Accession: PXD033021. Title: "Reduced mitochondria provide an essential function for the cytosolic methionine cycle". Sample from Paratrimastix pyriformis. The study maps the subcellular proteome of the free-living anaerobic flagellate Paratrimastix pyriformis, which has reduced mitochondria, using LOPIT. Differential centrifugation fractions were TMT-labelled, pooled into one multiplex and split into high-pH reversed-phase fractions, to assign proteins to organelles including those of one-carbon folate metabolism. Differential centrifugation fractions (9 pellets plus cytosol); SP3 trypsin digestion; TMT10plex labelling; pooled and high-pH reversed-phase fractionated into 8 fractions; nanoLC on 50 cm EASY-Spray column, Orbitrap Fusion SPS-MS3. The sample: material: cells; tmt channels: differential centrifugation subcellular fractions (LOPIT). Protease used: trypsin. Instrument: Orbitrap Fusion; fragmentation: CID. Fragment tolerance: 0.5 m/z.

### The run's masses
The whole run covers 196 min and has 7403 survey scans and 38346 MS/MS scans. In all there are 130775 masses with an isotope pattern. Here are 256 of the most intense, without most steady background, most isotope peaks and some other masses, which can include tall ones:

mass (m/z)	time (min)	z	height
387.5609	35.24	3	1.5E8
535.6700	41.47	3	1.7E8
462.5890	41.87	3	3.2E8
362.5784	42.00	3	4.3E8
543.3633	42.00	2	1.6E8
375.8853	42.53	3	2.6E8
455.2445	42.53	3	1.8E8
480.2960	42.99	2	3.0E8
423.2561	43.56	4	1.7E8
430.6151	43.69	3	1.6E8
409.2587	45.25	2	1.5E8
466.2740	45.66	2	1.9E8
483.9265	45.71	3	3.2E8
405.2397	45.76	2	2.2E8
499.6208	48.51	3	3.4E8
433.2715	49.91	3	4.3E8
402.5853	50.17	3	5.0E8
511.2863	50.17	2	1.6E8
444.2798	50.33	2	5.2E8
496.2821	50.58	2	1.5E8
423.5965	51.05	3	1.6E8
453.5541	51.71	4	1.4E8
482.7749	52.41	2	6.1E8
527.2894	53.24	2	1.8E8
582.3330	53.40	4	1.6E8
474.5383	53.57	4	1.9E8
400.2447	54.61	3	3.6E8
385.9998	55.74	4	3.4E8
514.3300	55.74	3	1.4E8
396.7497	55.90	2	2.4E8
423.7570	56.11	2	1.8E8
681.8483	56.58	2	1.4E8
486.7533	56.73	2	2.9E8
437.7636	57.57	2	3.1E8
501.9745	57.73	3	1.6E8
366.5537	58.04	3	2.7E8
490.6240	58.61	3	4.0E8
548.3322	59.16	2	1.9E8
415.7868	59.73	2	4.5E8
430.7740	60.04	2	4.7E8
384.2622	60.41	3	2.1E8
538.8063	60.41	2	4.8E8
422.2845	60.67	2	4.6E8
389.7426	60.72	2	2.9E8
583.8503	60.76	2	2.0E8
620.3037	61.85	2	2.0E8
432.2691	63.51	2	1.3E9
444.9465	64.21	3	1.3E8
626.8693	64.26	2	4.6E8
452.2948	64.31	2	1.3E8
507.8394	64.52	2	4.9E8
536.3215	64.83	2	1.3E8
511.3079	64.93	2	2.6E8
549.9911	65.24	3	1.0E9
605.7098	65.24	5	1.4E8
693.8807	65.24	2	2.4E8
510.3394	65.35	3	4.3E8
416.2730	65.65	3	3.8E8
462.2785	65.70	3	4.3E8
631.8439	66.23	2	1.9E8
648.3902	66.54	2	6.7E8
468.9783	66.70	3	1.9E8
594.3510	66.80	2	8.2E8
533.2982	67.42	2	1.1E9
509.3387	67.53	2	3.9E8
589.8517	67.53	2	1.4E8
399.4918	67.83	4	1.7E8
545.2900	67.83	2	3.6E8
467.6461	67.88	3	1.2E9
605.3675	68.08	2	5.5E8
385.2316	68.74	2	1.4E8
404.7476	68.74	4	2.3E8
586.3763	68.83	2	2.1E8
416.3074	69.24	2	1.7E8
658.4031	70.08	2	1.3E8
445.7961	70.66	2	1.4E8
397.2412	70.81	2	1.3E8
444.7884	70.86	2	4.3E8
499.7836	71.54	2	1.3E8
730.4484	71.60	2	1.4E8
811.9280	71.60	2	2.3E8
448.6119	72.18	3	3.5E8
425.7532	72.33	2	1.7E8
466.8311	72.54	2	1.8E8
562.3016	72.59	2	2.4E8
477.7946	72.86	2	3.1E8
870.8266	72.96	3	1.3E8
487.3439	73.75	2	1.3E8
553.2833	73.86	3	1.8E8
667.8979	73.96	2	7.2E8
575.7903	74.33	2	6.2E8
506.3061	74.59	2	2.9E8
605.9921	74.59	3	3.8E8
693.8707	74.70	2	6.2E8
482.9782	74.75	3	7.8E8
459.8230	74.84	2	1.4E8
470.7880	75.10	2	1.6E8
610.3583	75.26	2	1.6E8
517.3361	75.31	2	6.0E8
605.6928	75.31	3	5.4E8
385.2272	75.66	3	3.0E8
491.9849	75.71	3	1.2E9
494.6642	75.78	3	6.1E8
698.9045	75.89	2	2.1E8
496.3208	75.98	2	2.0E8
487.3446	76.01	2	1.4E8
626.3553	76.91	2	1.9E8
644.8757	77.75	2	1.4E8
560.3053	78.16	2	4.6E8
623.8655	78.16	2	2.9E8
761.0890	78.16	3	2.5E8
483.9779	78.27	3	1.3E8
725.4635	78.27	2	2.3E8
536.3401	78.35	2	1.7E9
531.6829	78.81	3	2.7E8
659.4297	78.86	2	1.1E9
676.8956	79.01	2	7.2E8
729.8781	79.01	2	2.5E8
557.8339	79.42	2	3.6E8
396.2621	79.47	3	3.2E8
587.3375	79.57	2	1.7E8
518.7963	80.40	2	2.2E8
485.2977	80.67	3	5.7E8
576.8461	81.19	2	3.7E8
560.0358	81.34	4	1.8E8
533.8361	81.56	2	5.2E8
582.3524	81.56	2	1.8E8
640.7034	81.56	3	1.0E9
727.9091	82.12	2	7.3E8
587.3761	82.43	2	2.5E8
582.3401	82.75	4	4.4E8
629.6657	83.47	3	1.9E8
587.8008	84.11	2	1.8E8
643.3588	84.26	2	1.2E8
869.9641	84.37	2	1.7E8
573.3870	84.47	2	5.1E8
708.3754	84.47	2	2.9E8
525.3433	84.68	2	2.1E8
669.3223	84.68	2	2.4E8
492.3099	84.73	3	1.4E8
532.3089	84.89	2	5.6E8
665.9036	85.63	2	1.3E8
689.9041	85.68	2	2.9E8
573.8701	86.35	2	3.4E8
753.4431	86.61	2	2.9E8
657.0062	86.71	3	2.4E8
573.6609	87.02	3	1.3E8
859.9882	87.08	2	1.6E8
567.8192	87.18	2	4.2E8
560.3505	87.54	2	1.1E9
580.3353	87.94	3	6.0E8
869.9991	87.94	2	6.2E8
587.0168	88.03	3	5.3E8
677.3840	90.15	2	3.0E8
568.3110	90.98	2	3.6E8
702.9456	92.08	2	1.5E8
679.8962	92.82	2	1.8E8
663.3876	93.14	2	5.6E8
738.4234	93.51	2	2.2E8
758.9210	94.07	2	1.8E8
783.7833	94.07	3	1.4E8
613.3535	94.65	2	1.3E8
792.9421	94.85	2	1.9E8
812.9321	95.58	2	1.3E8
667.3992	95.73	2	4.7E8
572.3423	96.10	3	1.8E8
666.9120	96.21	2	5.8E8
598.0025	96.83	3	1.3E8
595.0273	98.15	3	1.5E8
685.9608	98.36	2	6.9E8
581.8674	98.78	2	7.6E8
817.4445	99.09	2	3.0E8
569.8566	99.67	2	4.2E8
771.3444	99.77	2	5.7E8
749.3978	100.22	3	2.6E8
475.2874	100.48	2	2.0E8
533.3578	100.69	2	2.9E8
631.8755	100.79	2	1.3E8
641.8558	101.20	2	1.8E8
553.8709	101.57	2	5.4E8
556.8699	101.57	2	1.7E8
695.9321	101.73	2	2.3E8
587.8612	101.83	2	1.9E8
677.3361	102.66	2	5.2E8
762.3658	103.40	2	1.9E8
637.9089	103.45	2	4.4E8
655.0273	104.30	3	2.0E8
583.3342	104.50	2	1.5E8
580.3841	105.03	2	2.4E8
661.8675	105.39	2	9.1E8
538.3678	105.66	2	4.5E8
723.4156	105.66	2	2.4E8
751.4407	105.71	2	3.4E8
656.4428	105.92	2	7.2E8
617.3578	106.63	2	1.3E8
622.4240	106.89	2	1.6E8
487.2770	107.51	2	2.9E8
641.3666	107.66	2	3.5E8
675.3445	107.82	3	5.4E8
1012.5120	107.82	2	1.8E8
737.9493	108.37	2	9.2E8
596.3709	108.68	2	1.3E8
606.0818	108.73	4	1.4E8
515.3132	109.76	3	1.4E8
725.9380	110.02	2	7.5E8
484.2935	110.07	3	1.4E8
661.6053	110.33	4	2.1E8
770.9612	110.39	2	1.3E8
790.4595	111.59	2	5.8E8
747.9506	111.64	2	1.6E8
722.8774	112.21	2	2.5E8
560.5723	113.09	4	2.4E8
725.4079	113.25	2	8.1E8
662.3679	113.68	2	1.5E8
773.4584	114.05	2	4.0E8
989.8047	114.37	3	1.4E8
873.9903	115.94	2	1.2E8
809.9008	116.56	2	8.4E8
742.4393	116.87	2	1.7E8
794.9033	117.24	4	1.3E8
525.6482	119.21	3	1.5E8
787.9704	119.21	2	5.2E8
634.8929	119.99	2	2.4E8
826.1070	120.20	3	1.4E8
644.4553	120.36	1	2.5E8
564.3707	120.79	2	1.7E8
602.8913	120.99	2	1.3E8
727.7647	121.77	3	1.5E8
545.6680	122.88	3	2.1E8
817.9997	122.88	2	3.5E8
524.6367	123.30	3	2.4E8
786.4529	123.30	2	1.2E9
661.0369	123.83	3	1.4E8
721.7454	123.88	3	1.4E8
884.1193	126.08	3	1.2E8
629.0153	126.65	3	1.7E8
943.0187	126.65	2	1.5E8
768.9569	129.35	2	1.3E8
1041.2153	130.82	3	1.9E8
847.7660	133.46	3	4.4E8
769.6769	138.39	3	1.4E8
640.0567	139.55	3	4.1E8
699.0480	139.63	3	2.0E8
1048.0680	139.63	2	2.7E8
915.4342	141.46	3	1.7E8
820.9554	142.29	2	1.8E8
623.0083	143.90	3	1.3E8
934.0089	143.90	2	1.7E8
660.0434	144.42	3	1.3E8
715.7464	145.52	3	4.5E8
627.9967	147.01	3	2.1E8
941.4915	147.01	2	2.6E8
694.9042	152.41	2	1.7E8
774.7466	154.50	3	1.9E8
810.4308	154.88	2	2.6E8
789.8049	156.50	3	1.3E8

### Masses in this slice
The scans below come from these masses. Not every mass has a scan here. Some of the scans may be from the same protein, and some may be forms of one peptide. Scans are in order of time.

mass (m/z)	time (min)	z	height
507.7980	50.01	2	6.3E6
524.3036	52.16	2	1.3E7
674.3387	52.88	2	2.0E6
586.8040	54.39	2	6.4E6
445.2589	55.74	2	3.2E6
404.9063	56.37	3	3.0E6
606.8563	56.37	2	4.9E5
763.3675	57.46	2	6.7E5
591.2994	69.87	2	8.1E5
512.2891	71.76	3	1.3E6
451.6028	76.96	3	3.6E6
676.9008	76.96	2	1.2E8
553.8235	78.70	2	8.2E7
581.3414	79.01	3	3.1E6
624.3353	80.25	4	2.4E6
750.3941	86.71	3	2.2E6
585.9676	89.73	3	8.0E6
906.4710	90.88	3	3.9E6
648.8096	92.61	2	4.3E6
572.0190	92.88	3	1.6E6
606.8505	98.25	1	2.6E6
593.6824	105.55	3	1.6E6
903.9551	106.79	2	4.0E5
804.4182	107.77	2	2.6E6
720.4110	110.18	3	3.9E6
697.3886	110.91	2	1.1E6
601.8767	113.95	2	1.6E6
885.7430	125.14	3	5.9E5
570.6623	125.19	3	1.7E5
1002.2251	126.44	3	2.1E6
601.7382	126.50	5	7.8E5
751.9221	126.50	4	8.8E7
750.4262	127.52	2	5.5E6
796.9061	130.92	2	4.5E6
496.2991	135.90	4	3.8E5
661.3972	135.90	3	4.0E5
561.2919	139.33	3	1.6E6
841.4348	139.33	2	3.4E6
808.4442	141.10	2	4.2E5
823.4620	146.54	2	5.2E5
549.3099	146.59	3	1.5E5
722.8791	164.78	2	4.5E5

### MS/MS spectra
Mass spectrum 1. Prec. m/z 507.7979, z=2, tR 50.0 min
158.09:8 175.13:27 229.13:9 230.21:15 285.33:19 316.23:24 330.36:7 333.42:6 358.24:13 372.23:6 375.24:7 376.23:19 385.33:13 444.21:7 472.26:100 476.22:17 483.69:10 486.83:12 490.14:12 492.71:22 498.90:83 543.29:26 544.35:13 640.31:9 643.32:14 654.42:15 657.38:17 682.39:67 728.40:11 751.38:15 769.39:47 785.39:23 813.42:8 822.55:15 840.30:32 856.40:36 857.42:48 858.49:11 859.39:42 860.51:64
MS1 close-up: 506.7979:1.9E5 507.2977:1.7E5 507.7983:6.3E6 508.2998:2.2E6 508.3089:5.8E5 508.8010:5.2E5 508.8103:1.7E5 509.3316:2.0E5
Best hit: [+229.1629]-GANPLSAR
Probability correct: 0.99
Peak labels: 158.09 -> y1-NH3, 175.13 -> y1, 229.13 -> y2-NH3, 316.23 -> y3-NH3, 330.36 -> a2, 358.24 -> b2, 444.21 -> a3, 472.26 -> b3, 498.90 -> prec-H2O 2+, 543.29 -> y5, 544.35 -> y5 iso1, 640.31 -> y6-NH3, 654.42 -> a5, 657.38 -> y6, 682.39 -> b5, 728.40 -> y7, 751.38 -> b6-H2O, 769.39 -> b6, 822.55 -> b7-H2O

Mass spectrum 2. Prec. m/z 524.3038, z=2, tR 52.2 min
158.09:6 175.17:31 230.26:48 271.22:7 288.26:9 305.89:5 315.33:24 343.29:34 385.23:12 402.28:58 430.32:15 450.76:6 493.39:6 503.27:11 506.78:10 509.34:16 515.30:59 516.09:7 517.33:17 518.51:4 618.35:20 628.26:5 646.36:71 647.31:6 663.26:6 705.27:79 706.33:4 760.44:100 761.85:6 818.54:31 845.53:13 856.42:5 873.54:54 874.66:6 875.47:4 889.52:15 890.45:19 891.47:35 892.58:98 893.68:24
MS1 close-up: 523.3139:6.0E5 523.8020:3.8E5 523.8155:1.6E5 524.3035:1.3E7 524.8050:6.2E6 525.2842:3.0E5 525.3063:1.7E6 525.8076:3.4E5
Best hit: [+229.1629]-ISSENIR
Probability correct: 0.99
Peak labels: 158.09 -> y1-NH3, 175.17 -> y1, 271.22 -> y2-NH3, 288.26 -> y2, 315.33 -> a1, 343.29 -> b1, 385.23 -> y3-NH3, 402.28 -> y3 or a2, 430.32 -> b2, 515.30 -> prec-H2O 2+, 517.33 -> b3, 518.51 -> b3 iso1, 618.35 -> y5, 628.26 -> b4-H2O, 646.36 -> b4, 647.31 -> b4 iso1, 705.27 -> y6, 706.33 -> y6 iso1, 760.44 -> b5, 845.53 -> a6, 856.42 -> b6-NH3, 873.54 -> b6, 874.66 -> b6 iso1

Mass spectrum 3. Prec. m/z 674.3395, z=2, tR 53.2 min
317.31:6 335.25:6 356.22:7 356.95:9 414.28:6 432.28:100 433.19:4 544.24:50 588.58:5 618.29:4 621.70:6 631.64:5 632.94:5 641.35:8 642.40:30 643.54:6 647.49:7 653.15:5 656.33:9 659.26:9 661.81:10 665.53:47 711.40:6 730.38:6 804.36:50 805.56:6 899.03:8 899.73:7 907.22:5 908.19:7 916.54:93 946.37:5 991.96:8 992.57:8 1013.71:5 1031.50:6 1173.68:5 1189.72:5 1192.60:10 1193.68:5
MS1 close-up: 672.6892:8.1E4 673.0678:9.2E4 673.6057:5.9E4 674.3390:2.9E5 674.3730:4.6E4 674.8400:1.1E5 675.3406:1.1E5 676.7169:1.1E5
Best hit: [+229.1629]-SN[+0.9840]GEADAALNR
Probability correct: 0.99
Peak labels: 317.31 -> b1, 356.95 -> y7-H2O 2+, 414.28 -> b2-H2O, 432.28 -> b2, 433.19 -> b2 iso1, 544.24 -> y5, 618.29 -> b4, 641.35 -> y6-H2O, 642.40 -> y6-NH3, 643.54 -> y6-NH3 iso1, 659.26 -> y6, 665.53 -> prec-H2O 2+, 730.38 -> y7, 804.36 -> b6, 916.54 -> y9, 946.37 -> b8, 1173.68 -> b10

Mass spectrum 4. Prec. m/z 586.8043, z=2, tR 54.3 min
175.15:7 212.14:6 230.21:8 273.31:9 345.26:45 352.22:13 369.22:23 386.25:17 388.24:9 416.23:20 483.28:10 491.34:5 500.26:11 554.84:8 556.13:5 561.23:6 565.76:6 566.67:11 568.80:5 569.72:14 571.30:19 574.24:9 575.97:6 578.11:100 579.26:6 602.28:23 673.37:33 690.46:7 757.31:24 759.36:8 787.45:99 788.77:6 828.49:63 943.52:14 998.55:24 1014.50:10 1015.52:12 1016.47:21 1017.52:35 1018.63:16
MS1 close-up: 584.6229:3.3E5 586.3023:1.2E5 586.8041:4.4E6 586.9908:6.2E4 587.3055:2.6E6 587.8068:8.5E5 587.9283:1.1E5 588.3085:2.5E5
Best hit: [+229.1629]-DAWANPNR
Probability correct: 0.99
Peak labels: 175.15 -> y1, 345.26 -> b1, 369.22 -> y3-NH3, 386.25 -> y3, 388.24 -> a2, 416.23 -> b2, 483.28 -> y4-NH3, 500.26 -> y4, 571.30 -> y5, 574.24 -> a3, 578.11 -> prec-H2O 2+, 602.28 -> b3, 673.37 -> b4, 757.31 -> y6, 787.45 -> b5, 828.49 -> y7, 998.55 -> b7

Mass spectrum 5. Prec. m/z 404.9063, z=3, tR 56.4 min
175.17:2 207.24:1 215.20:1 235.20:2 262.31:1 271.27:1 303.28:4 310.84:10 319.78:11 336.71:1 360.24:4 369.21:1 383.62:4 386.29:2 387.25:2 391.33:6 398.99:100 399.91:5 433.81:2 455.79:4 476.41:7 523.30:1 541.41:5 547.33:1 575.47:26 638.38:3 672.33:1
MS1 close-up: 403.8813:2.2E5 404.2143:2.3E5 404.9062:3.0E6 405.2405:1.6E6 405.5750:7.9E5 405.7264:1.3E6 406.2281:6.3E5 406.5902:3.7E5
Best hit: [+229.1629]-VFVPHTAGR
Probability correct: 0.99
Peak labels: 303.28 -> y3, 310.84 -> y6-H2O 2+, 319.78 -> y6 2+, 360.24 -> y7-H2O 2+, 386.29 -> y4-H2O, 398.99 -> prec-H2O 3+, 455.79 -> b6 2+, 476.41 -> b2, 541.41 -> y5, 575.47 -> b3, 638.38 -> y6

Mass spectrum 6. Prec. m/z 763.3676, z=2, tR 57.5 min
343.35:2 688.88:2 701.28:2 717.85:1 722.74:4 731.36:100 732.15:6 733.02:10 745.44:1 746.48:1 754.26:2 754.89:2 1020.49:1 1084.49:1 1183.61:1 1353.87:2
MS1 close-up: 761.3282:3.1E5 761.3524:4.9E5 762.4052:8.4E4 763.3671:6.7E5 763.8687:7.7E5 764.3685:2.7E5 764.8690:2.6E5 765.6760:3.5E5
Best hit: [+229.1629]-LVNC[+57.0215]M[+15.9949]MYHGR
Probability correct: 0.30
Alternative assignments: [+229.1629]-LVNC[+57.0215]MM[+15.9949]YHGR, probability 0.30
Same sequence; the site is what is uncertain.
Peak labels (first sequence): 343.35 -> b1, 754.26 -> prec-H2O 2+, 1084.49 -> y8

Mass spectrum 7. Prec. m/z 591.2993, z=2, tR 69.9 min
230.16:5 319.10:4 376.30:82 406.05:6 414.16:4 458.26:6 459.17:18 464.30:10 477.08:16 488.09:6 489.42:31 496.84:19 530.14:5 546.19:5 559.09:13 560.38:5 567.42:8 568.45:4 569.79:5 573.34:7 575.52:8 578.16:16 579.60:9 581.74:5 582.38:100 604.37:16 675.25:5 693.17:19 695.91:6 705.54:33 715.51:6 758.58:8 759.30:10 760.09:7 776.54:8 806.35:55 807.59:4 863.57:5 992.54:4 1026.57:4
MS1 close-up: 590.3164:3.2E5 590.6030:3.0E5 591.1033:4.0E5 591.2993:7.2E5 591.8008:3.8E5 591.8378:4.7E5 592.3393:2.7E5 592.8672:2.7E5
Best hit: [+42.0106]-M[+15.9949]ESATDIK[+229.1629]
Probability correct: 0.99
Peak labels: 319.10 -> b2, 376.30 -> y1, 406.05 -> b3, 459.17 -> b4-H2O, 477.08 -> b4, 489.42 -> y2, 496.84 -> y7 2+, 560.38 -> b5-H2O, 578.16 -> b5, 582.38 -> prec-H2O 2+, 604.37 -> y3, 675.25 -> b6-H2O, 693.17 -> b6, 705.54 -> y4, 758.58 -> y5-H2O, 759.30 -> y5-NH3, 776.54 -> y5, 806.35 -> b7, 863.57 -> y6, 992.54 -> y7

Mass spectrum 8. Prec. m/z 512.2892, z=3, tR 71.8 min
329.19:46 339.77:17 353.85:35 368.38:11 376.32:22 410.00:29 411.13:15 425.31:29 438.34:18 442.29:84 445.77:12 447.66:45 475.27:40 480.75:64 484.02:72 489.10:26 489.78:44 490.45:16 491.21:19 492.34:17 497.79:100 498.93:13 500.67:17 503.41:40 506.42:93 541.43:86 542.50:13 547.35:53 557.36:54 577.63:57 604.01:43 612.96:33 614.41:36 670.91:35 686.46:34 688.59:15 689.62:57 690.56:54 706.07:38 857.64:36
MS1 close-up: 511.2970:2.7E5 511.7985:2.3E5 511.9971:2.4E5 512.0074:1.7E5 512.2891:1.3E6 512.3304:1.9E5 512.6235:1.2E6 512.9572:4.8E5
Best hit: [+229.1629]-VLDENGHVIPGR
Probability correct: 0.99
Peak labels: 329.19 -> y3, 339.77 -> y6 2+, 368.38 -> y7 2+, 425.31 -> y8 2+ or y4-NH3, 442.29 -> y4 or b2, 489.78 -> y9 2+, 497.79 -> b7 2+, 506.42 -> prec-H2O 3+, 541.43 -> y5, 542.50 -> y5 iso1, 547.35 -> y10 2+ or b8 2+, 557.36 -> b3, 604.01 -> y11 2+ or b9 2+, 686.46 -> b4

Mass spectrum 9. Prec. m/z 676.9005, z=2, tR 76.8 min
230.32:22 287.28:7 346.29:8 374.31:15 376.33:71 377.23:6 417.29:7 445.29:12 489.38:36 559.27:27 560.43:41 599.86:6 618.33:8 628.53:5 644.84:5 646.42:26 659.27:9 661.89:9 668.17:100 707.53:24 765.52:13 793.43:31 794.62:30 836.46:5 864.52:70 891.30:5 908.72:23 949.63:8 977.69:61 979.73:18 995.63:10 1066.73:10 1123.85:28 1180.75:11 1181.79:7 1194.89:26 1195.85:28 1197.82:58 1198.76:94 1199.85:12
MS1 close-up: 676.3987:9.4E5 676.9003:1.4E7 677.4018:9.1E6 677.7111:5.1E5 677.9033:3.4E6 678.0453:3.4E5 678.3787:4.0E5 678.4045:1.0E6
Best hit: [+229.1629]-GSANSFAIK[+229.1629]
Probability correct: 0.99
Peak labels: 287.28 -> b1, 346.29 -> a2, 374.31 -> b2, 376.33 -> y1, 377.23 -> y1 iso1, 417.29 -> a3, 445.29 -> b3, 489.38 -> y2, 559.27 -> b4, 560.43 -> y3, 618.33 -> a5, 628.53 -> b5-H2O, 646.42 -> b5, 668.17 -> prec-H2O 2+, 707.53 -> y4, 765.52 -> a6, 793.43 -> b6, 836.46 -> a7, 864.52 -> b7, 908.72 -> y6, 949.63 -> a8, 977.69 -> b8, 979.73 -> y7, 1066.73 -> y8

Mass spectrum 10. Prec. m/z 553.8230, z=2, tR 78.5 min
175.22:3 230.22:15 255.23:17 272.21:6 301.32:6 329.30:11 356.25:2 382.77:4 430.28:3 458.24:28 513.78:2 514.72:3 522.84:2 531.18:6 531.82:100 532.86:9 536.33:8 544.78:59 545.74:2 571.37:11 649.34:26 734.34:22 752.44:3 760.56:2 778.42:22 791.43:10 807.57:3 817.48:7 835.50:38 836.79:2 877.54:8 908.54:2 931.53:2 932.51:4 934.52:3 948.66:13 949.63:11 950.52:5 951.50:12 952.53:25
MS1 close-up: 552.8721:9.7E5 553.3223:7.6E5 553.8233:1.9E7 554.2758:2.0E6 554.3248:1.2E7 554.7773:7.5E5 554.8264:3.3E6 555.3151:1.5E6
Best hit: [+229.1629]-VELYTPR
Probability correct: 0.99
Peak labels: 175.22 -> y1, 255.23 -> y2-NH3, 272.21 -> y2, 301.32 -> a1, 329.30 -> b1, 356.25 -> y3-NH3, 430.28 -> a2, 458.24 -> b2, 536.33 -> y4, 544.78 -> prec-H2O 2+, 571.37 -> b3, 649.34 -> y5, 734.34 -> b4, 760.56 -> y6-H2O, 778.42 -> y6, 807.57 -> a5, 817.48 -> b5-H2O, 835.50 -> b5, 932.51 -> b6

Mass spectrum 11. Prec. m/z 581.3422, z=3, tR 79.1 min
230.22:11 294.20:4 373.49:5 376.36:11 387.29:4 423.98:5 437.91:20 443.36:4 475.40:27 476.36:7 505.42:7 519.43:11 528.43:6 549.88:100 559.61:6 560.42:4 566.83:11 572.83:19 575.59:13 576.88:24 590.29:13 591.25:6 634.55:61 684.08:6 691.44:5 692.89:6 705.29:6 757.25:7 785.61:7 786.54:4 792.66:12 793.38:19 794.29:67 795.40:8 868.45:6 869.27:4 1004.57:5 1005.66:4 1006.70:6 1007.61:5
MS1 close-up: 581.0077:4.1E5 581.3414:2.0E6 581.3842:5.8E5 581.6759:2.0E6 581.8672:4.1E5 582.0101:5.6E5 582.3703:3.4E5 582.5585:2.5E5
Best hit: [+229.1629]-K[+229.1629]WTYDDVK[+229.1629]
Probability correct: 0.99
Peak labels: 294.20 -> b1 2+, 376.36 -> y1, 387.29 -> b2 2+, 437.91 -> b3 2+, 475.40 -> y2, 476.36 -> y2 iso1, 519.43 -> b4 2+, 575.59 -> prec-H2O 3+, 576.88 -> b5 2+, 590.29 -> y3, 591.25 -> y3 iso1, 634.55 -> b6 2+, 684.08 -> b7 2+, 705.29 -> y4, 868.45 -> y5

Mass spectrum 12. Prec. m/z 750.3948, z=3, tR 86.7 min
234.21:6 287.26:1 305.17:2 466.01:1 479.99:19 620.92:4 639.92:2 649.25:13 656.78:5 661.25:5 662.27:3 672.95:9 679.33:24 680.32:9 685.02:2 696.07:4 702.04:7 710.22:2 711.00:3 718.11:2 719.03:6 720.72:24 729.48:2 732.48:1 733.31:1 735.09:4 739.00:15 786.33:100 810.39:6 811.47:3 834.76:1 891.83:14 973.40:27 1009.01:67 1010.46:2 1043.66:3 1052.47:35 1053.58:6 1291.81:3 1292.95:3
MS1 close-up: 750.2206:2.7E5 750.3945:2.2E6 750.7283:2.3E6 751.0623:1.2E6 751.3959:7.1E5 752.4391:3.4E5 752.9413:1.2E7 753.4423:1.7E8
Best hit: [+229.1629]-EEIK[+229.1629]PGQAGAMPNYASQ
Probability correct: 0.99
Peak labels: 234.21 -> y2, 305.17 -> y3, 479.99 -> b4 2+, 620.92 -> b7 2+, 656.78 -> b8 2+, 661.25 -> y6-H2O, 679.33 -> y6, 680.32 -> y6 iso1, 685.02 -> b9 2+, 720.72 -> b10 2+, 786.33 -> b11 2+, 810.39 -> y7, 811.47 -> y7 iso1, 891.83 -> b13 2+, 973.40 -> b14 2+, 1009.01 -> b15 2+, 1052.47 -> b16 2+, 1291.81 -> y13

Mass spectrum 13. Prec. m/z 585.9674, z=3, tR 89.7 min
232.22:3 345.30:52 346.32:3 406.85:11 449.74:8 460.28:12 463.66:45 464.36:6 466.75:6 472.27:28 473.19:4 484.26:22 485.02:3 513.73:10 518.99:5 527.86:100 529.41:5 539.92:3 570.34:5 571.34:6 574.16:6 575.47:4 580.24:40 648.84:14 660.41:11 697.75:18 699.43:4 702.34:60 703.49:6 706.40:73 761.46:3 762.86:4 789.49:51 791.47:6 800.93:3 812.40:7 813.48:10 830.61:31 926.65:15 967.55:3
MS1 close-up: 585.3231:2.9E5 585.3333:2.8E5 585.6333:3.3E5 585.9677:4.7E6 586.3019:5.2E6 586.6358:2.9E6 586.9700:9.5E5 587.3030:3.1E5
Best hit: [+229.1629]-ELGMEHQLEDLGR
Probability correct: 0.99
Peak labels: 232.22 -> y2, 345.30 -> y3, 406.85 -> y7-H2O 2+, 460.28 -> y4, 463.66 -> b6 2+, 466.75 -> y12 3+, 472.27 -> b2, 473.19 -> b2 iso1, 484.26 -> y8 2+, 518.99 -> b7-H2O 2+, 527.86 -> b7 2+, 529.41 -> b3, 539.92 -> y9-H2O 2+, 571.34 -> y5-H2O, 575.47 -> b8-H2O 2+, 580.24 -> prec-H2O 3+, 648.84 -> b9 2+, 660.41 -> b4, 697.75 -> b10-H2O 2+ or b10-NH3 2+, 699.43 -> y12 2+, 702.34 -> y6, 703.49 -> y6 iso1, 706.40 -> b10 2+, 761.46 -> a5, 762.86 -> b11 2+, 789.49 -> b5, 791.47 -> b12 2+, 813.48 -> y7-NH3, 830.61 -> y7, 926.65 -> b6, 967.55 -> y8

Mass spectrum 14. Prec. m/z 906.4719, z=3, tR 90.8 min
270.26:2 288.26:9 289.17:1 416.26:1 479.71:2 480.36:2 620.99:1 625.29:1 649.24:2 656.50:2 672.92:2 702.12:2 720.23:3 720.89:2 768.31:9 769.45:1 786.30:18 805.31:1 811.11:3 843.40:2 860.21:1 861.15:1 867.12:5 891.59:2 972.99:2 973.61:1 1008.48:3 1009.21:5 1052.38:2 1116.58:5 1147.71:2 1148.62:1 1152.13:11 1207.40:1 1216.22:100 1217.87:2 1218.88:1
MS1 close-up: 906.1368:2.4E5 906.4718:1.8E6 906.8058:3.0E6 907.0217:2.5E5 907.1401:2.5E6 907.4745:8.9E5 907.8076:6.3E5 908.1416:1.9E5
Relative to scan 12, the neutral mass is about 468.23 Da heavier. Shared peaks include scan 12's b10 2+, b11 2+, b13 2+ and b16 2+. Shifted by that mass: that scan's y6 to 1147.71 (y11 here).
Best hit: [+229.1629]-EEIK[+229.1629]PGQAGAMPNYASQAQPAT
Probability correct: 0.99
Peak labels: 288.26 -> y3, 720.89 -> b10 2+, 786.30 -> b11 2+, 891.59 -> b13 2+, 1008.48 -> b15 2+, 1052.38 -> b16 2+, 1147.71 -> y11, 1148.62 -> y11 iso1

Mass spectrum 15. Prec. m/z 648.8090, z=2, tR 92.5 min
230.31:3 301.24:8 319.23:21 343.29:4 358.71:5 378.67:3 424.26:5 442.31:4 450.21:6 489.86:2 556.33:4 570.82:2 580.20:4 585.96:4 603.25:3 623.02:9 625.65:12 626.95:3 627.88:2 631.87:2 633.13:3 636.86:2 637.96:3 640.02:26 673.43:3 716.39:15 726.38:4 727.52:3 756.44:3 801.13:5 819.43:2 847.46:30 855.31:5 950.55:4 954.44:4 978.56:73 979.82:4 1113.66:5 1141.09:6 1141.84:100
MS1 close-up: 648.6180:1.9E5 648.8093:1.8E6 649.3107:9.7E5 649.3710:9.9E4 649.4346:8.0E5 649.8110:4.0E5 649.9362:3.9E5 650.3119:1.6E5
Best hit: [+229.1629]-LVNC[+57.0215]MMYH
Probability correct: 0.99
Peak labels: 301.24 -> y2-H2O, 319.23 -> y2, 343.29 -> b1, 424.26 -> b2-H2O, 442.31 -> b2, 450.21 -> y3, 556.33 -> b3, 640.02 -> prec-H2O 2+, 716.39 -> b4, 819.43 -> a5, 847.46 -> b5, 855.31 -> y6, 950.55 -> a6, 954.44 -> y7, 978.56 -> b6, 1113.66 -> a7

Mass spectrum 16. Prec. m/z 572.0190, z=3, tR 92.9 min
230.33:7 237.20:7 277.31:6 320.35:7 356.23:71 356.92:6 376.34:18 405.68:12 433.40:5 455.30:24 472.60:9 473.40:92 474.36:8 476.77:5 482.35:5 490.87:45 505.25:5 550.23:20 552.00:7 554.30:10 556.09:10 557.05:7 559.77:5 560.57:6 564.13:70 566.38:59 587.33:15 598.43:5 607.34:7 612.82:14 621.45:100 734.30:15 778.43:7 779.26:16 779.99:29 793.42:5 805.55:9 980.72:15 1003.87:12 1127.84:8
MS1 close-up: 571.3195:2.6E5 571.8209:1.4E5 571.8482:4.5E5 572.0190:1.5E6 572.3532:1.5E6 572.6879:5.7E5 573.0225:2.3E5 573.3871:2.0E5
Best hit: [+229.1629]-LRPDVVAFNPK[+229.1629]
Probability correct: 0.99
Peak labels: 237.20 -> y2 2+, 356.23 -> b4 2+, 376.34 -> y1, 405.68 -> b5 2+, 455.30 -> b6 2+ or y2-H2O, 473.40 -> y2, 474.36 -> y2 iso1, 490.87 -> b7 2+, 559.77 -> y8 2+, 564.13 -> b8 2+, 566.38 -> prec-H2O 3+, 587.33 -> y3, 612.82 -> b9-H2O 2+ or b9-NH3 2+, 621.45 -> b9 2+, 734.30 -> y4, 805.55 -> y5, 980.72 -> b7, 1003.87 -> y7, 1127.84 -> b8

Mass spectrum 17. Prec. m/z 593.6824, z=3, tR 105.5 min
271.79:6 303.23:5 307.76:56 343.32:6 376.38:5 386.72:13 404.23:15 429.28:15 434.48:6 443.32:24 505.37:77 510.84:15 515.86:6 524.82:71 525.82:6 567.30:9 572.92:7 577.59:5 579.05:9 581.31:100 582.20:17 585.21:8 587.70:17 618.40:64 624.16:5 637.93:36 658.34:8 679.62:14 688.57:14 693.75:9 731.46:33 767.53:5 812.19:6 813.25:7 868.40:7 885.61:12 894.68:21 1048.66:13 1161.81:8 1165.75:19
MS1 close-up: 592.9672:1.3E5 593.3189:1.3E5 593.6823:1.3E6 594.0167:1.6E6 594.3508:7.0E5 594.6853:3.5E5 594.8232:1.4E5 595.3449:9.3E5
Best hit: [+229.1629]-RIDASLYLITTGAR
Probability correct: 0.99
Peak labels: 303.23 -> y3, 307.76 -> b3 2+, 343.32 -> b4 2+, 386.72 -> b5 2+, 404.23 -> y4, 443.32 -> b6 2+, 505.37 -> y5, 515.86 -> b7-H2O 2+, 524.82 -> b7 2+, 581.31 -> b8 2+, 587.70 -> prec-H2O 3+, 618.40 -> y6, 637.93 -> b9 2+, 679.62 -> b10-H2O 2+, 688.57 -> b10 2+ or y13-H2O 2+, 731.46 -> y7, 767.53 -> b12 2+, 885.61 -> b6, 894.68 -> y8, 1048.66 -> b7, 1161.81 -> b8, 1165.75 -> y11

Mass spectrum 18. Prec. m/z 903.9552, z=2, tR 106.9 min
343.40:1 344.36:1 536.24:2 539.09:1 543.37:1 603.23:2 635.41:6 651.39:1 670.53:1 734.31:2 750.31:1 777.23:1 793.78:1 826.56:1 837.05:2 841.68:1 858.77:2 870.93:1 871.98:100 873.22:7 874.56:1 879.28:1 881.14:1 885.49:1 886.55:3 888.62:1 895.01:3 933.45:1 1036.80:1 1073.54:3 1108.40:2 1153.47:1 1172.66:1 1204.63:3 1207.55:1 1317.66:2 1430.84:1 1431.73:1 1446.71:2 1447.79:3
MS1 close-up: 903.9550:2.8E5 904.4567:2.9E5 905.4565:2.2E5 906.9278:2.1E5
Best hit: none found

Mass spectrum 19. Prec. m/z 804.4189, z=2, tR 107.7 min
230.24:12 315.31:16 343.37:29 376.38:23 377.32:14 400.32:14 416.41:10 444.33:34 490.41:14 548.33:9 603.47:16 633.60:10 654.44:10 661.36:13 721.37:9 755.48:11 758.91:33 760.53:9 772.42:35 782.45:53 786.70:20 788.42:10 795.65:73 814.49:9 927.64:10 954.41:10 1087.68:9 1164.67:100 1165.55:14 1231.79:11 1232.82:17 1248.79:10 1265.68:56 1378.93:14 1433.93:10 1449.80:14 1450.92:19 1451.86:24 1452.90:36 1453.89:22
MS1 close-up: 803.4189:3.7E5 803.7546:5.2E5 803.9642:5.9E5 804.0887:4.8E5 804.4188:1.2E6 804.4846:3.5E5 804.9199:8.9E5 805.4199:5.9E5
Best hit: [+229.1629]-LTPLC[+57.0215]LC[+57.0215]SVC[+57.0215]R
Probability correct: 0.99
Peak labels: 315.31 -> a1, 343.37 -> b1, 416.41 -> a2, 444.33 -> b2, 633.60 -> y10 2+, 654.44 -> b4, 795.65 -> prec-H2O 2+, 814.49 -> b5, 927.64 -> b6, 954.41 -> y7, 1087.68 -> b7, 1164.67 -> y9, 1165.55 -> y9 iso1, 1265.68 -> y10, 1433.93 -> b10

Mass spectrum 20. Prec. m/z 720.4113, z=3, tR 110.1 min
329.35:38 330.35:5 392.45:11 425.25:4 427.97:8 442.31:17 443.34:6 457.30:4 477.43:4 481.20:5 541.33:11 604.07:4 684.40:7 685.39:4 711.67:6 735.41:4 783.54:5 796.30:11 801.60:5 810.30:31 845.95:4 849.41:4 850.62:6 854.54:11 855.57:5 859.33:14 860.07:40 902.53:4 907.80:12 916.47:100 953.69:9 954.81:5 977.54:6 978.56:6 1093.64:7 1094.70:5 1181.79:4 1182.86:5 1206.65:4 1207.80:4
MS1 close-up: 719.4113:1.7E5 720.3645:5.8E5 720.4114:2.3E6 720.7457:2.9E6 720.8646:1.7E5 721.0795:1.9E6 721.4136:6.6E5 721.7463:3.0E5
Compared with scan 8, this peptide measures about 624.37 Da heavier. Recurring here: that scan's y5. Moved by the same mass, divided by the ion's charge: scan 8's b3 to 1181.79 (b9 here), b7 2+ to 810.30 (b13 2+ here).
Best hit: [+229.1629]-VQINVAVLDENGHVIPGR
Probability correct: 0.99
Peak labels: 329.35 -> y3 or b1, 392.45 -> b5 2+, 442.31 -> y4, 443.34 -> y4 iso1, 457.30 -> b2, 541.33 -> y5, 604.07 -> y11 2+, 684.40 -> b4, 685.39 -> b4 iso1, 735.41 -> y7, 783.54 -> b5, 810.30 -> b13 2+, 849.41 -> y8, 850.62 -> b14-H2O 2+, 854.54 -> b6, 855.57 -> b6 iso1, 859.33 -> b14 2+, 916.47 -> y17 2+ or b15 2+, 953.69 -> b7, 954.81 -> b7 iso1, 978.56 -> y9, 1093.64 -> y10, 1094.70 -> y10 iso1, 1181.79 -> b9, 1206.65 -> y11, 1207.80 -> y11 iso1

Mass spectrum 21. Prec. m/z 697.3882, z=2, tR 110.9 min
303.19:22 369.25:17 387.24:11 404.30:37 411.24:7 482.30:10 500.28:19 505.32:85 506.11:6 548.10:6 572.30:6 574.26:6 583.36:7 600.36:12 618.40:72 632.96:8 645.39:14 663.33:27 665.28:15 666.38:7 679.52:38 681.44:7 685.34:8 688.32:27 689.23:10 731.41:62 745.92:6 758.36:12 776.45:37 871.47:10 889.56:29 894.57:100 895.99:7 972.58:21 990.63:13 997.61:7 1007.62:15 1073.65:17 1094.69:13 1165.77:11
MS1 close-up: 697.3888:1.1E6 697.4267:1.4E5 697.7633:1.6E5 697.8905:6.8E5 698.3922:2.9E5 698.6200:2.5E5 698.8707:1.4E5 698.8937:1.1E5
Relative to scan 17, this peptide measures about 385.26 Da lighter. Recurring here: scan 17's y3, y4, y5, y6, y7, y8 and y11. Shifted by that mass: that scan's b6 to 500.28 (b5 here), b7 to 663.33 (b6 here), b8 to 776.45 (b7 here).
Best hit: IDASLYLITTGAR
Probability correct: 0.99
Peak labels: 303.19 -> y3, 369.25 -> b4-H2O, 387.24 -> b4, 404.30 -> y4, 482.30 -> b5-H2O, 500.28 -> b5, 505.32 -> y5, 548.10 -> y10 2+, 583.36 -> y11 2+, 600.36 -> y6-H2O, 618.40 -> y6, 645.39 -> b6-H2O, 663.33 -> b6, 688.32 -> prec-H2O 2+, 731.41 -> y7, 758.36 -> b7-H2O, 776.45 -> b7, 871.47 -> b8-H2O, 889.56 -> b8, 894.57 -> y8, 972.58 -> b9-H2O, 990.63 -> b9, 1007.62 -> y9, 1073.65 -> b10-H2O, 1094.69 -> y10, 1165.77 -> y11

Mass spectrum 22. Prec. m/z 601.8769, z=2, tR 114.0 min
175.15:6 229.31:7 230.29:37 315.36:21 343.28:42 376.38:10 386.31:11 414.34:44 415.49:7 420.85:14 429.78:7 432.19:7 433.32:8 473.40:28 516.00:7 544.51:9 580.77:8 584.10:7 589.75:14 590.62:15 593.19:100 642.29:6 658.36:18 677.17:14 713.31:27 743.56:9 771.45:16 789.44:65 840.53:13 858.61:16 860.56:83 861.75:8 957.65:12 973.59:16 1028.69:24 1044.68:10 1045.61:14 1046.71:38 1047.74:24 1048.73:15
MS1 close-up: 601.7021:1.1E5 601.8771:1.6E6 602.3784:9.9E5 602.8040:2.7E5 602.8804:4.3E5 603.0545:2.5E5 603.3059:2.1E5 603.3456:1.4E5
Best hit: [+229.1629]-IAPFLSVAR
Probability correct: 0.99
Peak labels: 175.15 -> y1, 229.31 -> y2-NH3, 315.36 -> a1, 343.28 -> b1, 386.31 -> a2, 414.34 -> b2, 415.49 -> b2 iso1, 432.19 -> y4, 593.19 -> prec-H2O 2+, 658.36 -> b4, 743.56 -> a5, 771.45 -> b5 or y7-H2O, 789.44 -> y7, 840.53 -> b6-H2O, 858.61 -> b6, 860.56 -> y8, 861.75 -> y8 iso1, 957.65 -> b7, 1028.69 -> b8

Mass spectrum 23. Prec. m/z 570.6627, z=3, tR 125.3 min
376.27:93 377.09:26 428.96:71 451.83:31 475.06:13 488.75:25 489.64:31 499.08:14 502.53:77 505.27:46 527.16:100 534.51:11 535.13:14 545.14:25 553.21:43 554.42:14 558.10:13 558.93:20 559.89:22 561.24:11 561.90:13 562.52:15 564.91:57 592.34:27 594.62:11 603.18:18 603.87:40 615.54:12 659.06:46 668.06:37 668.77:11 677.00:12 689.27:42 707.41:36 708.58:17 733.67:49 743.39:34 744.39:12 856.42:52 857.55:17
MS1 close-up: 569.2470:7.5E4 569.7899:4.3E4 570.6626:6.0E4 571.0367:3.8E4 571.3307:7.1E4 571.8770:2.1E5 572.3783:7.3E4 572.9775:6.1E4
Best hit: [+229.1629]-TLAVELFDSEK[+229.1629]
Probability correct: 0.99
Peak labels: 376.27 -> y1, 377.09 -> y1 iso1, 428.96 -> b6 2+, 502.53 -> b7 2+, 505.27 -> y2, 559.89 -> b8 2+, 564.91 -> prec-H2O 3+, 592.34 -> y3, 659.06 -> b10-H2O 2+, 668.06 -> b10 2+, 707.41 -> y4, 708.58 -> y4 iso1, 743.39 -> b5, 744.39 -> b5 iso1, 856.42 -> b6, 857.55 -> b6 iso1

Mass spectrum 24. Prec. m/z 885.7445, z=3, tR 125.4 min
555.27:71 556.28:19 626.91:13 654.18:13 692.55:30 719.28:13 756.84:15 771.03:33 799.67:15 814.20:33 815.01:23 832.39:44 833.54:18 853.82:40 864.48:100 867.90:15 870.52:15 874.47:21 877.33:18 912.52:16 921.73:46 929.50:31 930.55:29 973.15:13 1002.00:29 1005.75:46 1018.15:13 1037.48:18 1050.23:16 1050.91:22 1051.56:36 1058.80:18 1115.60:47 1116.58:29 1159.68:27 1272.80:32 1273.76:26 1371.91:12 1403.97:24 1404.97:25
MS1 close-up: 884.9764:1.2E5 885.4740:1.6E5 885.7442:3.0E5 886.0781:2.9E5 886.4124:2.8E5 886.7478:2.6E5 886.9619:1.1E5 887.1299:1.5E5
Best hit: [+229.1629]-WSESLPEVDMHWDC[+57.0215]VPPADR
Probability correct: 0.99
Peak labels: 555.27 -> y5, 556.28 -> y5 iso1, 626.91 -> y10 2+, 692.55 -> y11 2+, 719.28 -> b4, 771.03 -> b11 2+, 799.67 -> y13 2+, 814.20 -> y7, 832.39 -> b5, 833.54 -> b5 iso1, 921.73 -> b13 2+, 929.50 -> y8, 1050.91 -> b15 2+, 1058.80 -> b7, 1115.60 -> y9, 1116.58 -> y9 iso1, 1272.80 -> b9, 1273.76 -> b9 iso1

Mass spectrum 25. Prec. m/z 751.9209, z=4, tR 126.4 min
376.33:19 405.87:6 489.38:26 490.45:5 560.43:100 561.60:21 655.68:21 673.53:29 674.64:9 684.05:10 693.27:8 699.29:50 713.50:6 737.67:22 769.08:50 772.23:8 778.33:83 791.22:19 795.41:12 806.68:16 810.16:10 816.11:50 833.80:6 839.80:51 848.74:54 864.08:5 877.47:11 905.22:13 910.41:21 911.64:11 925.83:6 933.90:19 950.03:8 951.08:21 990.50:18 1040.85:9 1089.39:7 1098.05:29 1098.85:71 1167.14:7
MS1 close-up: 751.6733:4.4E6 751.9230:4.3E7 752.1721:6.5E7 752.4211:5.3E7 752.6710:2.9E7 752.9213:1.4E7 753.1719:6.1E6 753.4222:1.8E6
Best hit: [+229.1629]-WTYDDVK[+229.1629]VDDIGLTDHIALK[+229.1629]
Probability correct: 0.99
Peak labels: 376.33 -> y1, 405.87 -> y5 2+, 489.38 -> y2, 490.45 -> y2 iso1, 560.43 -> y3, 561.60 -> y3 iso1, 655.68 -> y10 2+, 673.53 -> y4, 674.64 -> y4 iso1, 684.05 -> b7 2+, 699.29 -> y15 3+, 737.67 -> y16 3+, 778.33 -> b16 3+, 791.22 -> b9 2+, 795.41 -> b4, 816.11 -> b17 3+, 839.80 -> b18 3+ or b10-H2O 2+, 848.74 -> b10 2+, 864.08 -> y19 3+, 877.47 -> b19 3+, 905.22 -> b11 2+, 910.41 -> b5, 933.90 -> b12 2+, 1040.85 -> b14 2+, 1098.05 -> b15 2+

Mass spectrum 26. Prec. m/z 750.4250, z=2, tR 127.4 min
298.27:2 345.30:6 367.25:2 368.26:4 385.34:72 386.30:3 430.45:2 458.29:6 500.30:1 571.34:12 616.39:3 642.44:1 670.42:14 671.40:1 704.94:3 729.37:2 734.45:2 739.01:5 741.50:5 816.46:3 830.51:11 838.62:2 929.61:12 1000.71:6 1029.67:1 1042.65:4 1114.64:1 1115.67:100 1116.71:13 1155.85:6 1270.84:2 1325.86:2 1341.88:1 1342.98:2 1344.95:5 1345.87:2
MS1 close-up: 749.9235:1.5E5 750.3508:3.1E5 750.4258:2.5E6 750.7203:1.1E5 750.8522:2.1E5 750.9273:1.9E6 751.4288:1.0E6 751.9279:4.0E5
Best hit: unassigned

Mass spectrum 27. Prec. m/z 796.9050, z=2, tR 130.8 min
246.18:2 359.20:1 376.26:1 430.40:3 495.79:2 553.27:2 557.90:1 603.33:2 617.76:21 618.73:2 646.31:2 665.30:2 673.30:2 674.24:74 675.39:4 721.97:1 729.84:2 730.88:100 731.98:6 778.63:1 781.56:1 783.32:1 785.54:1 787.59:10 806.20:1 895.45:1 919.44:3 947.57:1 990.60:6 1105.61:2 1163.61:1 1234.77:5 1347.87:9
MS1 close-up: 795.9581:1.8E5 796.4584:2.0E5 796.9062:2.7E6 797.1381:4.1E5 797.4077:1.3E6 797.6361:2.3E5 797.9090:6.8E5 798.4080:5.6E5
Best hit: [+229.1629]-TVSEC[+57.0215]LADELIN
Probability correct: 0.99
Peak labels: 246.18 -> y2, 430.40 -> b2, 603.33 -> y5, 674.24 -> y6, 675.39 -> y6 iso1, 787.59 -> y7, 919.44 -> b6, 990.60 -> b7, 1105.61 -> b8, 1234.77 -> b9, 1347.87 -> b10

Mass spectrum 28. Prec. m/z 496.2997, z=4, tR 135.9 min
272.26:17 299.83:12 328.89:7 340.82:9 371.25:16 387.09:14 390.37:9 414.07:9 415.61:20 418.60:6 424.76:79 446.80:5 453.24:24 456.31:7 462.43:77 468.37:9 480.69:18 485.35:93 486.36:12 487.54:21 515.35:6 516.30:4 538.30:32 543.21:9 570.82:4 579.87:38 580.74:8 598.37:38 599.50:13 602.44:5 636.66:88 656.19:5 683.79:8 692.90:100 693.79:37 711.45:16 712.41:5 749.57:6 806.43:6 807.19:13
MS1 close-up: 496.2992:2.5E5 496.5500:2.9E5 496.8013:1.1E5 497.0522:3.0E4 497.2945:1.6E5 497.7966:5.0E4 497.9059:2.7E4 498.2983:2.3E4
Best hit: [+229.1629]-VVDHVLHELLLNVPR
Probability correct: 0.99
Peak labels: 272.26 -> y2, 299.83 -> y5 2+, 340.82 -> b4 2+, 371.25 -> y3, 387.09 -> b8 3+, 390.37 -> b5 2+, 424.76 -> b9 3+, 446.80 -> b6 2+, 462.43 -> b10 3+, 468.37 -> y8-H2O 2+ or y4-NH3, 480.69 -> y12 3+, 485.35 -> y4, 486.36 -> y4 iso1, 538.30 -> b12 3+, 543.21 -> b3, 570.82 -> b8-H2O 2+, 579.87 -> b8 2+, 598.37 -> y5, 599.50 -> y5 iso1, 602.44 -> y10 2+, 636.66 -> b9 2+, 692.90 -> b10 2+, 711.45 -> y6, 712.41 -> y6 iso1, 749.57 -> b11 2+, 806.43 -> b12 2+

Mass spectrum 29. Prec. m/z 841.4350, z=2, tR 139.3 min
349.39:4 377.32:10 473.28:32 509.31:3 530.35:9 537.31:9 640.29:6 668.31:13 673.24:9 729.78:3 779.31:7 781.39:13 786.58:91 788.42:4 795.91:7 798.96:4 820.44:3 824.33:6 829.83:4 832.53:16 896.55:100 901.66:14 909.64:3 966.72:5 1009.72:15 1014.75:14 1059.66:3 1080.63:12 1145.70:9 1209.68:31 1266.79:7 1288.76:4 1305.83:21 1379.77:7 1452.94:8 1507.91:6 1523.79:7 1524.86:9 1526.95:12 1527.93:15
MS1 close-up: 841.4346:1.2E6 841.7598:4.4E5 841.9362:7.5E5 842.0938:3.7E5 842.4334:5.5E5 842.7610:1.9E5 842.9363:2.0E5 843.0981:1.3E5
Best hit: [+229.1629]-FC[+57.0215]MLDLAEGLQR
Probability correct: 0.99
Peak labels: 349.39 -> a1, 377.32 -> b1, 473.28 -> y4, 509.31 -> a2, 537.31 -> b2, 640.29 -> a3, 668.31 -> b3, 673.24 -> y6, 781.39 -> b4, 786.58 -> y7, 832.53 -> prec-H2O 2+, 896.55 -> b5, 901.66 -> y8, 1009.72 -> b6, 1014.75 -> y9, 1080.63 -> b7, 1145.70 -> y10, 1209.68 -> b8, 1266.79 -> b9, 1288.76 -> y11-NH3, 1305.83 -> y11, 1379.77 -> b10, 1507.91 -> b11

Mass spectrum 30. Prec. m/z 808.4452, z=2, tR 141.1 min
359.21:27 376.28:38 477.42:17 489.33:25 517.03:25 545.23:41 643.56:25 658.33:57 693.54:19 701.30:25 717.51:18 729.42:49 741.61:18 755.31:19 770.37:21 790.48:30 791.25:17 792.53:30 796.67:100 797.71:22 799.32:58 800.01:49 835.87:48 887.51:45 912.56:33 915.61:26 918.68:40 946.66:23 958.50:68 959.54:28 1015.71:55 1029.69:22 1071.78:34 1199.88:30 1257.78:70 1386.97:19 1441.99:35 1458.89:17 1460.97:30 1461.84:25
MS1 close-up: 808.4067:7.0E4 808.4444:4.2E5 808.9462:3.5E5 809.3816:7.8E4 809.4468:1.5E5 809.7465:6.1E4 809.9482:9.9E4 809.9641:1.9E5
Best hit: [+229.1629]-EWLAWNGLLER
Probability correct: 0.99
Peak labels: 359.21 -> b1, 545.23 -> b2, 658.33 -> b3, 701.30 -> y6, 729.42 -> b4, 799.32 -> prec-H2O 2+, 887.51 -> y7, 915.61 -> b5, 958.50 -> y8, 959.54 -> y8 iso1, 1029.69 -> b6, 1071.78 -> y9, 1199.88 -> b8, 1257.78 -> y10, 1441.99 -> b10

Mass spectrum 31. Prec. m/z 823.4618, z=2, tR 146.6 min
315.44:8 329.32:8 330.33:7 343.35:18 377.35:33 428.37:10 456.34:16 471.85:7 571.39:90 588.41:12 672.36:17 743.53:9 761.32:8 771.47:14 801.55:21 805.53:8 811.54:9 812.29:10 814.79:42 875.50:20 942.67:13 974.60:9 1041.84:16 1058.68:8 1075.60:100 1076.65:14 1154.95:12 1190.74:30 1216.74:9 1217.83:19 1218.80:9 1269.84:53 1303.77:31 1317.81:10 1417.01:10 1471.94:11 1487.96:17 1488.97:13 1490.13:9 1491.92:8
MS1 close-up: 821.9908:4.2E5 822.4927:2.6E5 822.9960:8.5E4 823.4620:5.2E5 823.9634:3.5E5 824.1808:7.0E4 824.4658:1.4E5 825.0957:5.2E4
Best hit: [+229.1629]-LLDTVNGVLDMAR
Probability correct: 0.99
Peak labels: 315.44 -> a1, 343.35 -> b1, 377.35 -> y3, 428.37 -> a2, 456.34 -> b2, 471.85 -> b7 2+, 571.39 -> b3, 588.41 -> y5-NH3, 672.36 -> b4, 743.53 -> a5 or y7-H2O, 761.32 -> y7, 771.47 -> b5, 814.79 -> prec-H2O 2+, 875.50 -> y8, 942.67 -> b7, 974.60 -> y9, 1041.84 -> b8, 1058.68 -> y10-NH3, 1075.60 -> y10, 1076.65 -> y10 iso1, 1154.95 -> b9, 1190.74 -> y11, 1269.84 -> b10, 1303.77 -> y12, 1471.94 -> b12

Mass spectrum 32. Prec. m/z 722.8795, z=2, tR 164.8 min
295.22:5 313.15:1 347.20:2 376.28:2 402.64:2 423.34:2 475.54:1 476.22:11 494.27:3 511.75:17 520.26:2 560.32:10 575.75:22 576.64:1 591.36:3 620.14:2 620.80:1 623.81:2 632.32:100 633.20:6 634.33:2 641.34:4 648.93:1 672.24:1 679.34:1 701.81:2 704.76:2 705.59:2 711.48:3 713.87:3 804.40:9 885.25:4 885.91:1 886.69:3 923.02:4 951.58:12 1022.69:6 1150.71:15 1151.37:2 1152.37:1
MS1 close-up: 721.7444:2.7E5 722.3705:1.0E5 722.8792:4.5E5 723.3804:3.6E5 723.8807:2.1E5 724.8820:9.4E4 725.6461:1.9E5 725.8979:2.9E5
Best hit: [+229.1629]-LGC[+57.0215]PFFAQLY
Probability correct: 0.99
Peak labels: 295.22 -> y2, 476.22 -> y4-H2O, 494.27 -> y4, 560.32 -> b3, 641.34 -> y5, 713.87 -> prec-H2O 2+, 804.40 -> b5, 951.58 -> b6, 1022.69 -> b7, 1150.71 -> b8

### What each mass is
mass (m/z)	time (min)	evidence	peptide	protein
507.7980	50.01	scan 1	[+229.1629]-GANPLSAR	rRNA-processing protein PIN domain protein (A0ABQ8UBQ0)
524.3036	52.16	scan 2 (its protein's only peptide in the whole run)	[+229.1629]-ISSENIR	Uncharacterized protein (A0ABQ8UTG9) (rests on one peptide)
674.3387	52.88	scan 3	[+229.1629]-SN[+0.9840]GEADAALNR	40S ribosomal protein S21 (A0ABQ8UJA5)
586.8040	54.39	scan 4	[+229.1629]-DAWANPNR	Duf1000 Domain of Thioredoxin-Li 1 (A0ABQ8UNG1)
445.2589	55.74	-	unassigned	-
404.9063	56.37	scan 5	[+229.1629]-VFVPHTAGR	40S ribosomal protein S5-2 (A0ABQ8UT22)
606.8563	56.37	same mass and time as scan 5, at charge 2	[+229.1629]-VFVPHTAGR	40S ribosomal protein S5-2 (A0ABQ8UT22)
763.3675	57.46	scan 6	[+229.1629]-LVNC[+57.0215]M[+15.9949]MYHGR (only a guess)	40S ribosomal protein S5-2 (A0ABQ8UT22), if the peptide is right
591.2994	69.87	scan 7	[+42.0106]-M[+15.9949]ESATDIK[+229.1629]	40S ribosomal protein S5-2 (A0ABQ8UT22)
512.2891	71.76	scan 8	[+229.1629]-VLDENGHVIPGR	40S ribosomal protein S21 (A0ABQ8UJA5)
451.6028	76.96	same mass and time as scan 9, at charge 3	[+229.1629]-GSANSFAIK[+229.1629]	40S ribosomal protein S5-2 (A0ABQ8UT22)
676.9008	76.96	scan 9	[+229.1629]-GSANSFAIK[+229.1629]	40S ribosomal protein S5-2 (A0ABQ8UT22)
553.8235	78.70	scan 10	[+229.1629]-VELYTPR	40S ribosomal protein S21 (A0ABQ8UJA5)
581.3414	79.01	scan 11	[+229.1629]-K[+229.1629]WTYDDVK[+229.1629]	40S ribosomal protein S5-2 (A0ABQ8UT22)
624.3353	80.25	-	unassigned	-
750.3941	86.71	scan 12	[+229.1629]-EEIK[+229.1629]PGQAGAMPNYASQ	Uncharacterized protein (A0ABQ8U513)
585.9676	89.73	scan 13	[+229.1629]-ELGMEHQLEDLGR	Duf1000 Domain of Thioredoxin-Li 1 (A0ABQ8UNG1)
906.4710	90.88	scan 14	[+229.1629]-EEIK[+229.1629]PGQAGAMPNYASQAQPAT	Uncharacterized protein (A0ABQ8U513)
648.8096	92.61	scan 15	[+229.1629]-LVNC[+57.0215]MMYH	40S ribosomal protein S5-2 (A0ABQ8UT22)
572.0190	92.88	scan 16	[+229.1629]-LRPDVVAFNPK[+229.1629]	Duf1000 Domain of Thioredoxin-Li 1 (A0ABQ8UNG1)
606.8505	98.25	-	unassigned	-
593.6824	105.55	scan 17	[+229.1629]-RIDASLYLITTGAR	40S ribosomal protein S5-2 (A0ABQ8UT22)
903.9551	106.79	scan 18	unassigned	-
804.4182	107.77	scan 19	[+229.1629]-LTPLC[+57.0215]LC[+57.0215]SVC[+57.0215]R	Duf1000 Domain of Thioredoxin-Li 1 (A0ABQ8UNG1)
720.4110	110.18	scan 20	[+229.1629]-VQINVAVLDENGHVIPGR	40S ribosomal protein S21 (A0ABQ8UJA5)
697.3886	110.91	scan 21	IDASLYLITTGAR	40S ribosomal protein S5-2 (A0ABQ8UT22)
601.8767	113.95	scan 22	[+229.1629]-IAPFLSVAR	Non-specific serine/threonine protein kinase (A0ABQ8UK00)
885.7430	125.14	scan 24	[+229.1629]-WSESLPEVDMHWDC[+57.0215]VPPADR	Duf1000 Domain of Thioredoxin-Li 1 (A0ABQ8UNG1)
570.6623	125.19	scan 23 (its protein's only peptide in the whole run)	[+229.1629]-TLAVELFDSEK[+229.1629]	Chaperone protein ClpB1 (A0ABQ8URC0) (rests on one peptide)
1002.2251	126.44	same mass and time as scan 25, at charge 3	[+229.1629]-WTYDDVK[+229.1629]VDDIGLTDHIALK[+229.1629]	40S ribosomal protein S5-2 (A0ABQ8UT22)
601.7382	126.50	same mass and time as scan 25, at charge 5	[+229.1629]-WTYDDVK[+229.1629]VDDIGLTDHIALK[+229.1629]	40S ribosomal protein S5-2 (A0ABQ8UT22)
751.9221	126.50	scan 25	[+229.1629]-WTYDDVK[+229.1629]VDDIGLTDHIALK[+229.1629]	40S ribosomal protein S5-2 (A0ABQ8UT22)
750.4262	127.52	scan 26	unassigned	-
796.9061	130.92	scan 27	[+229.1629]-TVSEC[+57.0215]LADELIN	40S ribosomal protein S5-2 (A0ABQ8UT22)
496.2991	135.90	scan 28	[+229.1629]-VVDHVLHELLLNVPR	Non-specific serine/threonine protein kinase (A0ABQ8UK00)
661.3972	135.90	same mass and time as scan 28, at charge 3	[+229.1629]-VVDHVLHELLLNVPR	Non-specific serine/threonine protein kinase (A0ABQ8UK00)
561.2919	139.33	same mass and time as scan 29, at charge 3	[+229.1629]-FC[+57.0215]MLDLAEGLQR	rRNA-processing protein PIN domain protein (A0ABQ8UBQ0)
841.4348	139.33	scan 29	[+229.1629]-FC[+57.0215]MLDLAEGLQR	rRNA-processing protein PIN domain protein (A0ABQ8UBQ0)
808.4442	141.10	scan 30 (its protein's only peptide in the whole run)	[+229.1629]-EWLAWNGLLER	Activating signal cointegrator complex subunit 2 (A0ABQ8UNR8) (rests on one peptide)
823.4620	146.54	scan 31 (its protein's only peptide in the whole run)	[+229.1629]-LLDTVNGVLDMAR	histidine kinase (A0ABQ8UNP8) (rests on one peptide)
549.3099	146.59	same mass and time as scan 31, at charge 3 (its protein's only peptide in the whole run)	[+229.1629]-LLDTVNGVLDMAR	histidine kinase (A0ABQ8UNP8) (rests on one peptide)
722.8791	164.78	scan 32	[+229.1629]-LGC[+57.0215]PFFAQLY	Uncharacterized protein (A0ABQ8U513)

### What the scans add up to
- Scans 1 and 29: 2 peptides of rRNA-processing protein PIN domain protein (PAPYR_10415, A0ABQ8UBQ0). These scans cover residues 138-149 and 226-233 of its 250 residues.
- Scans 3, 8, 10 and 20: 4 peptides of 40S ribosomal protein S21 (PAPYR_6997, A0ABQ8UJA5). These scans cover residues 6-12, 29-46 and 58-68 of its 81 residues.
- Scans 4, 13, 16, 19 and 24: 5 peptides of Duf1000 Domain of Thioredoxin-Li 1 (PAPYR_4076, A0ABQ8UNG1). These scans cover residues 75-98, 626-633, 715-725 and 737-756 of its 920 residues.
- Scans 5, 7, 9, 11, 15, 17, 21, 25 and 27: 9 peptides of 40S ribosomal protein S5-2 (PAPYR_2054, A0ABQ8UT22). These scans cover residues 1-8, 12-32, 36-44, 61-68, 135-148, 157-168 and 172-180 of its 193 residues. Scan 6 may belong here too.
- Scans 12, 14 and 32: 3 peptides of Uncharacterized protein (PAPYR_10844, A0ABQ8U513). These scans cover residues 373-394 and 836-845 of its 1314 residues.
- Scans 22 and 28: 2 peptides of Non-specific serine/threonine protein kinase (PAPYR_6851, A0ABQ8UK00). These scans cover residues 136-144 and 385-399 of its 569 residues.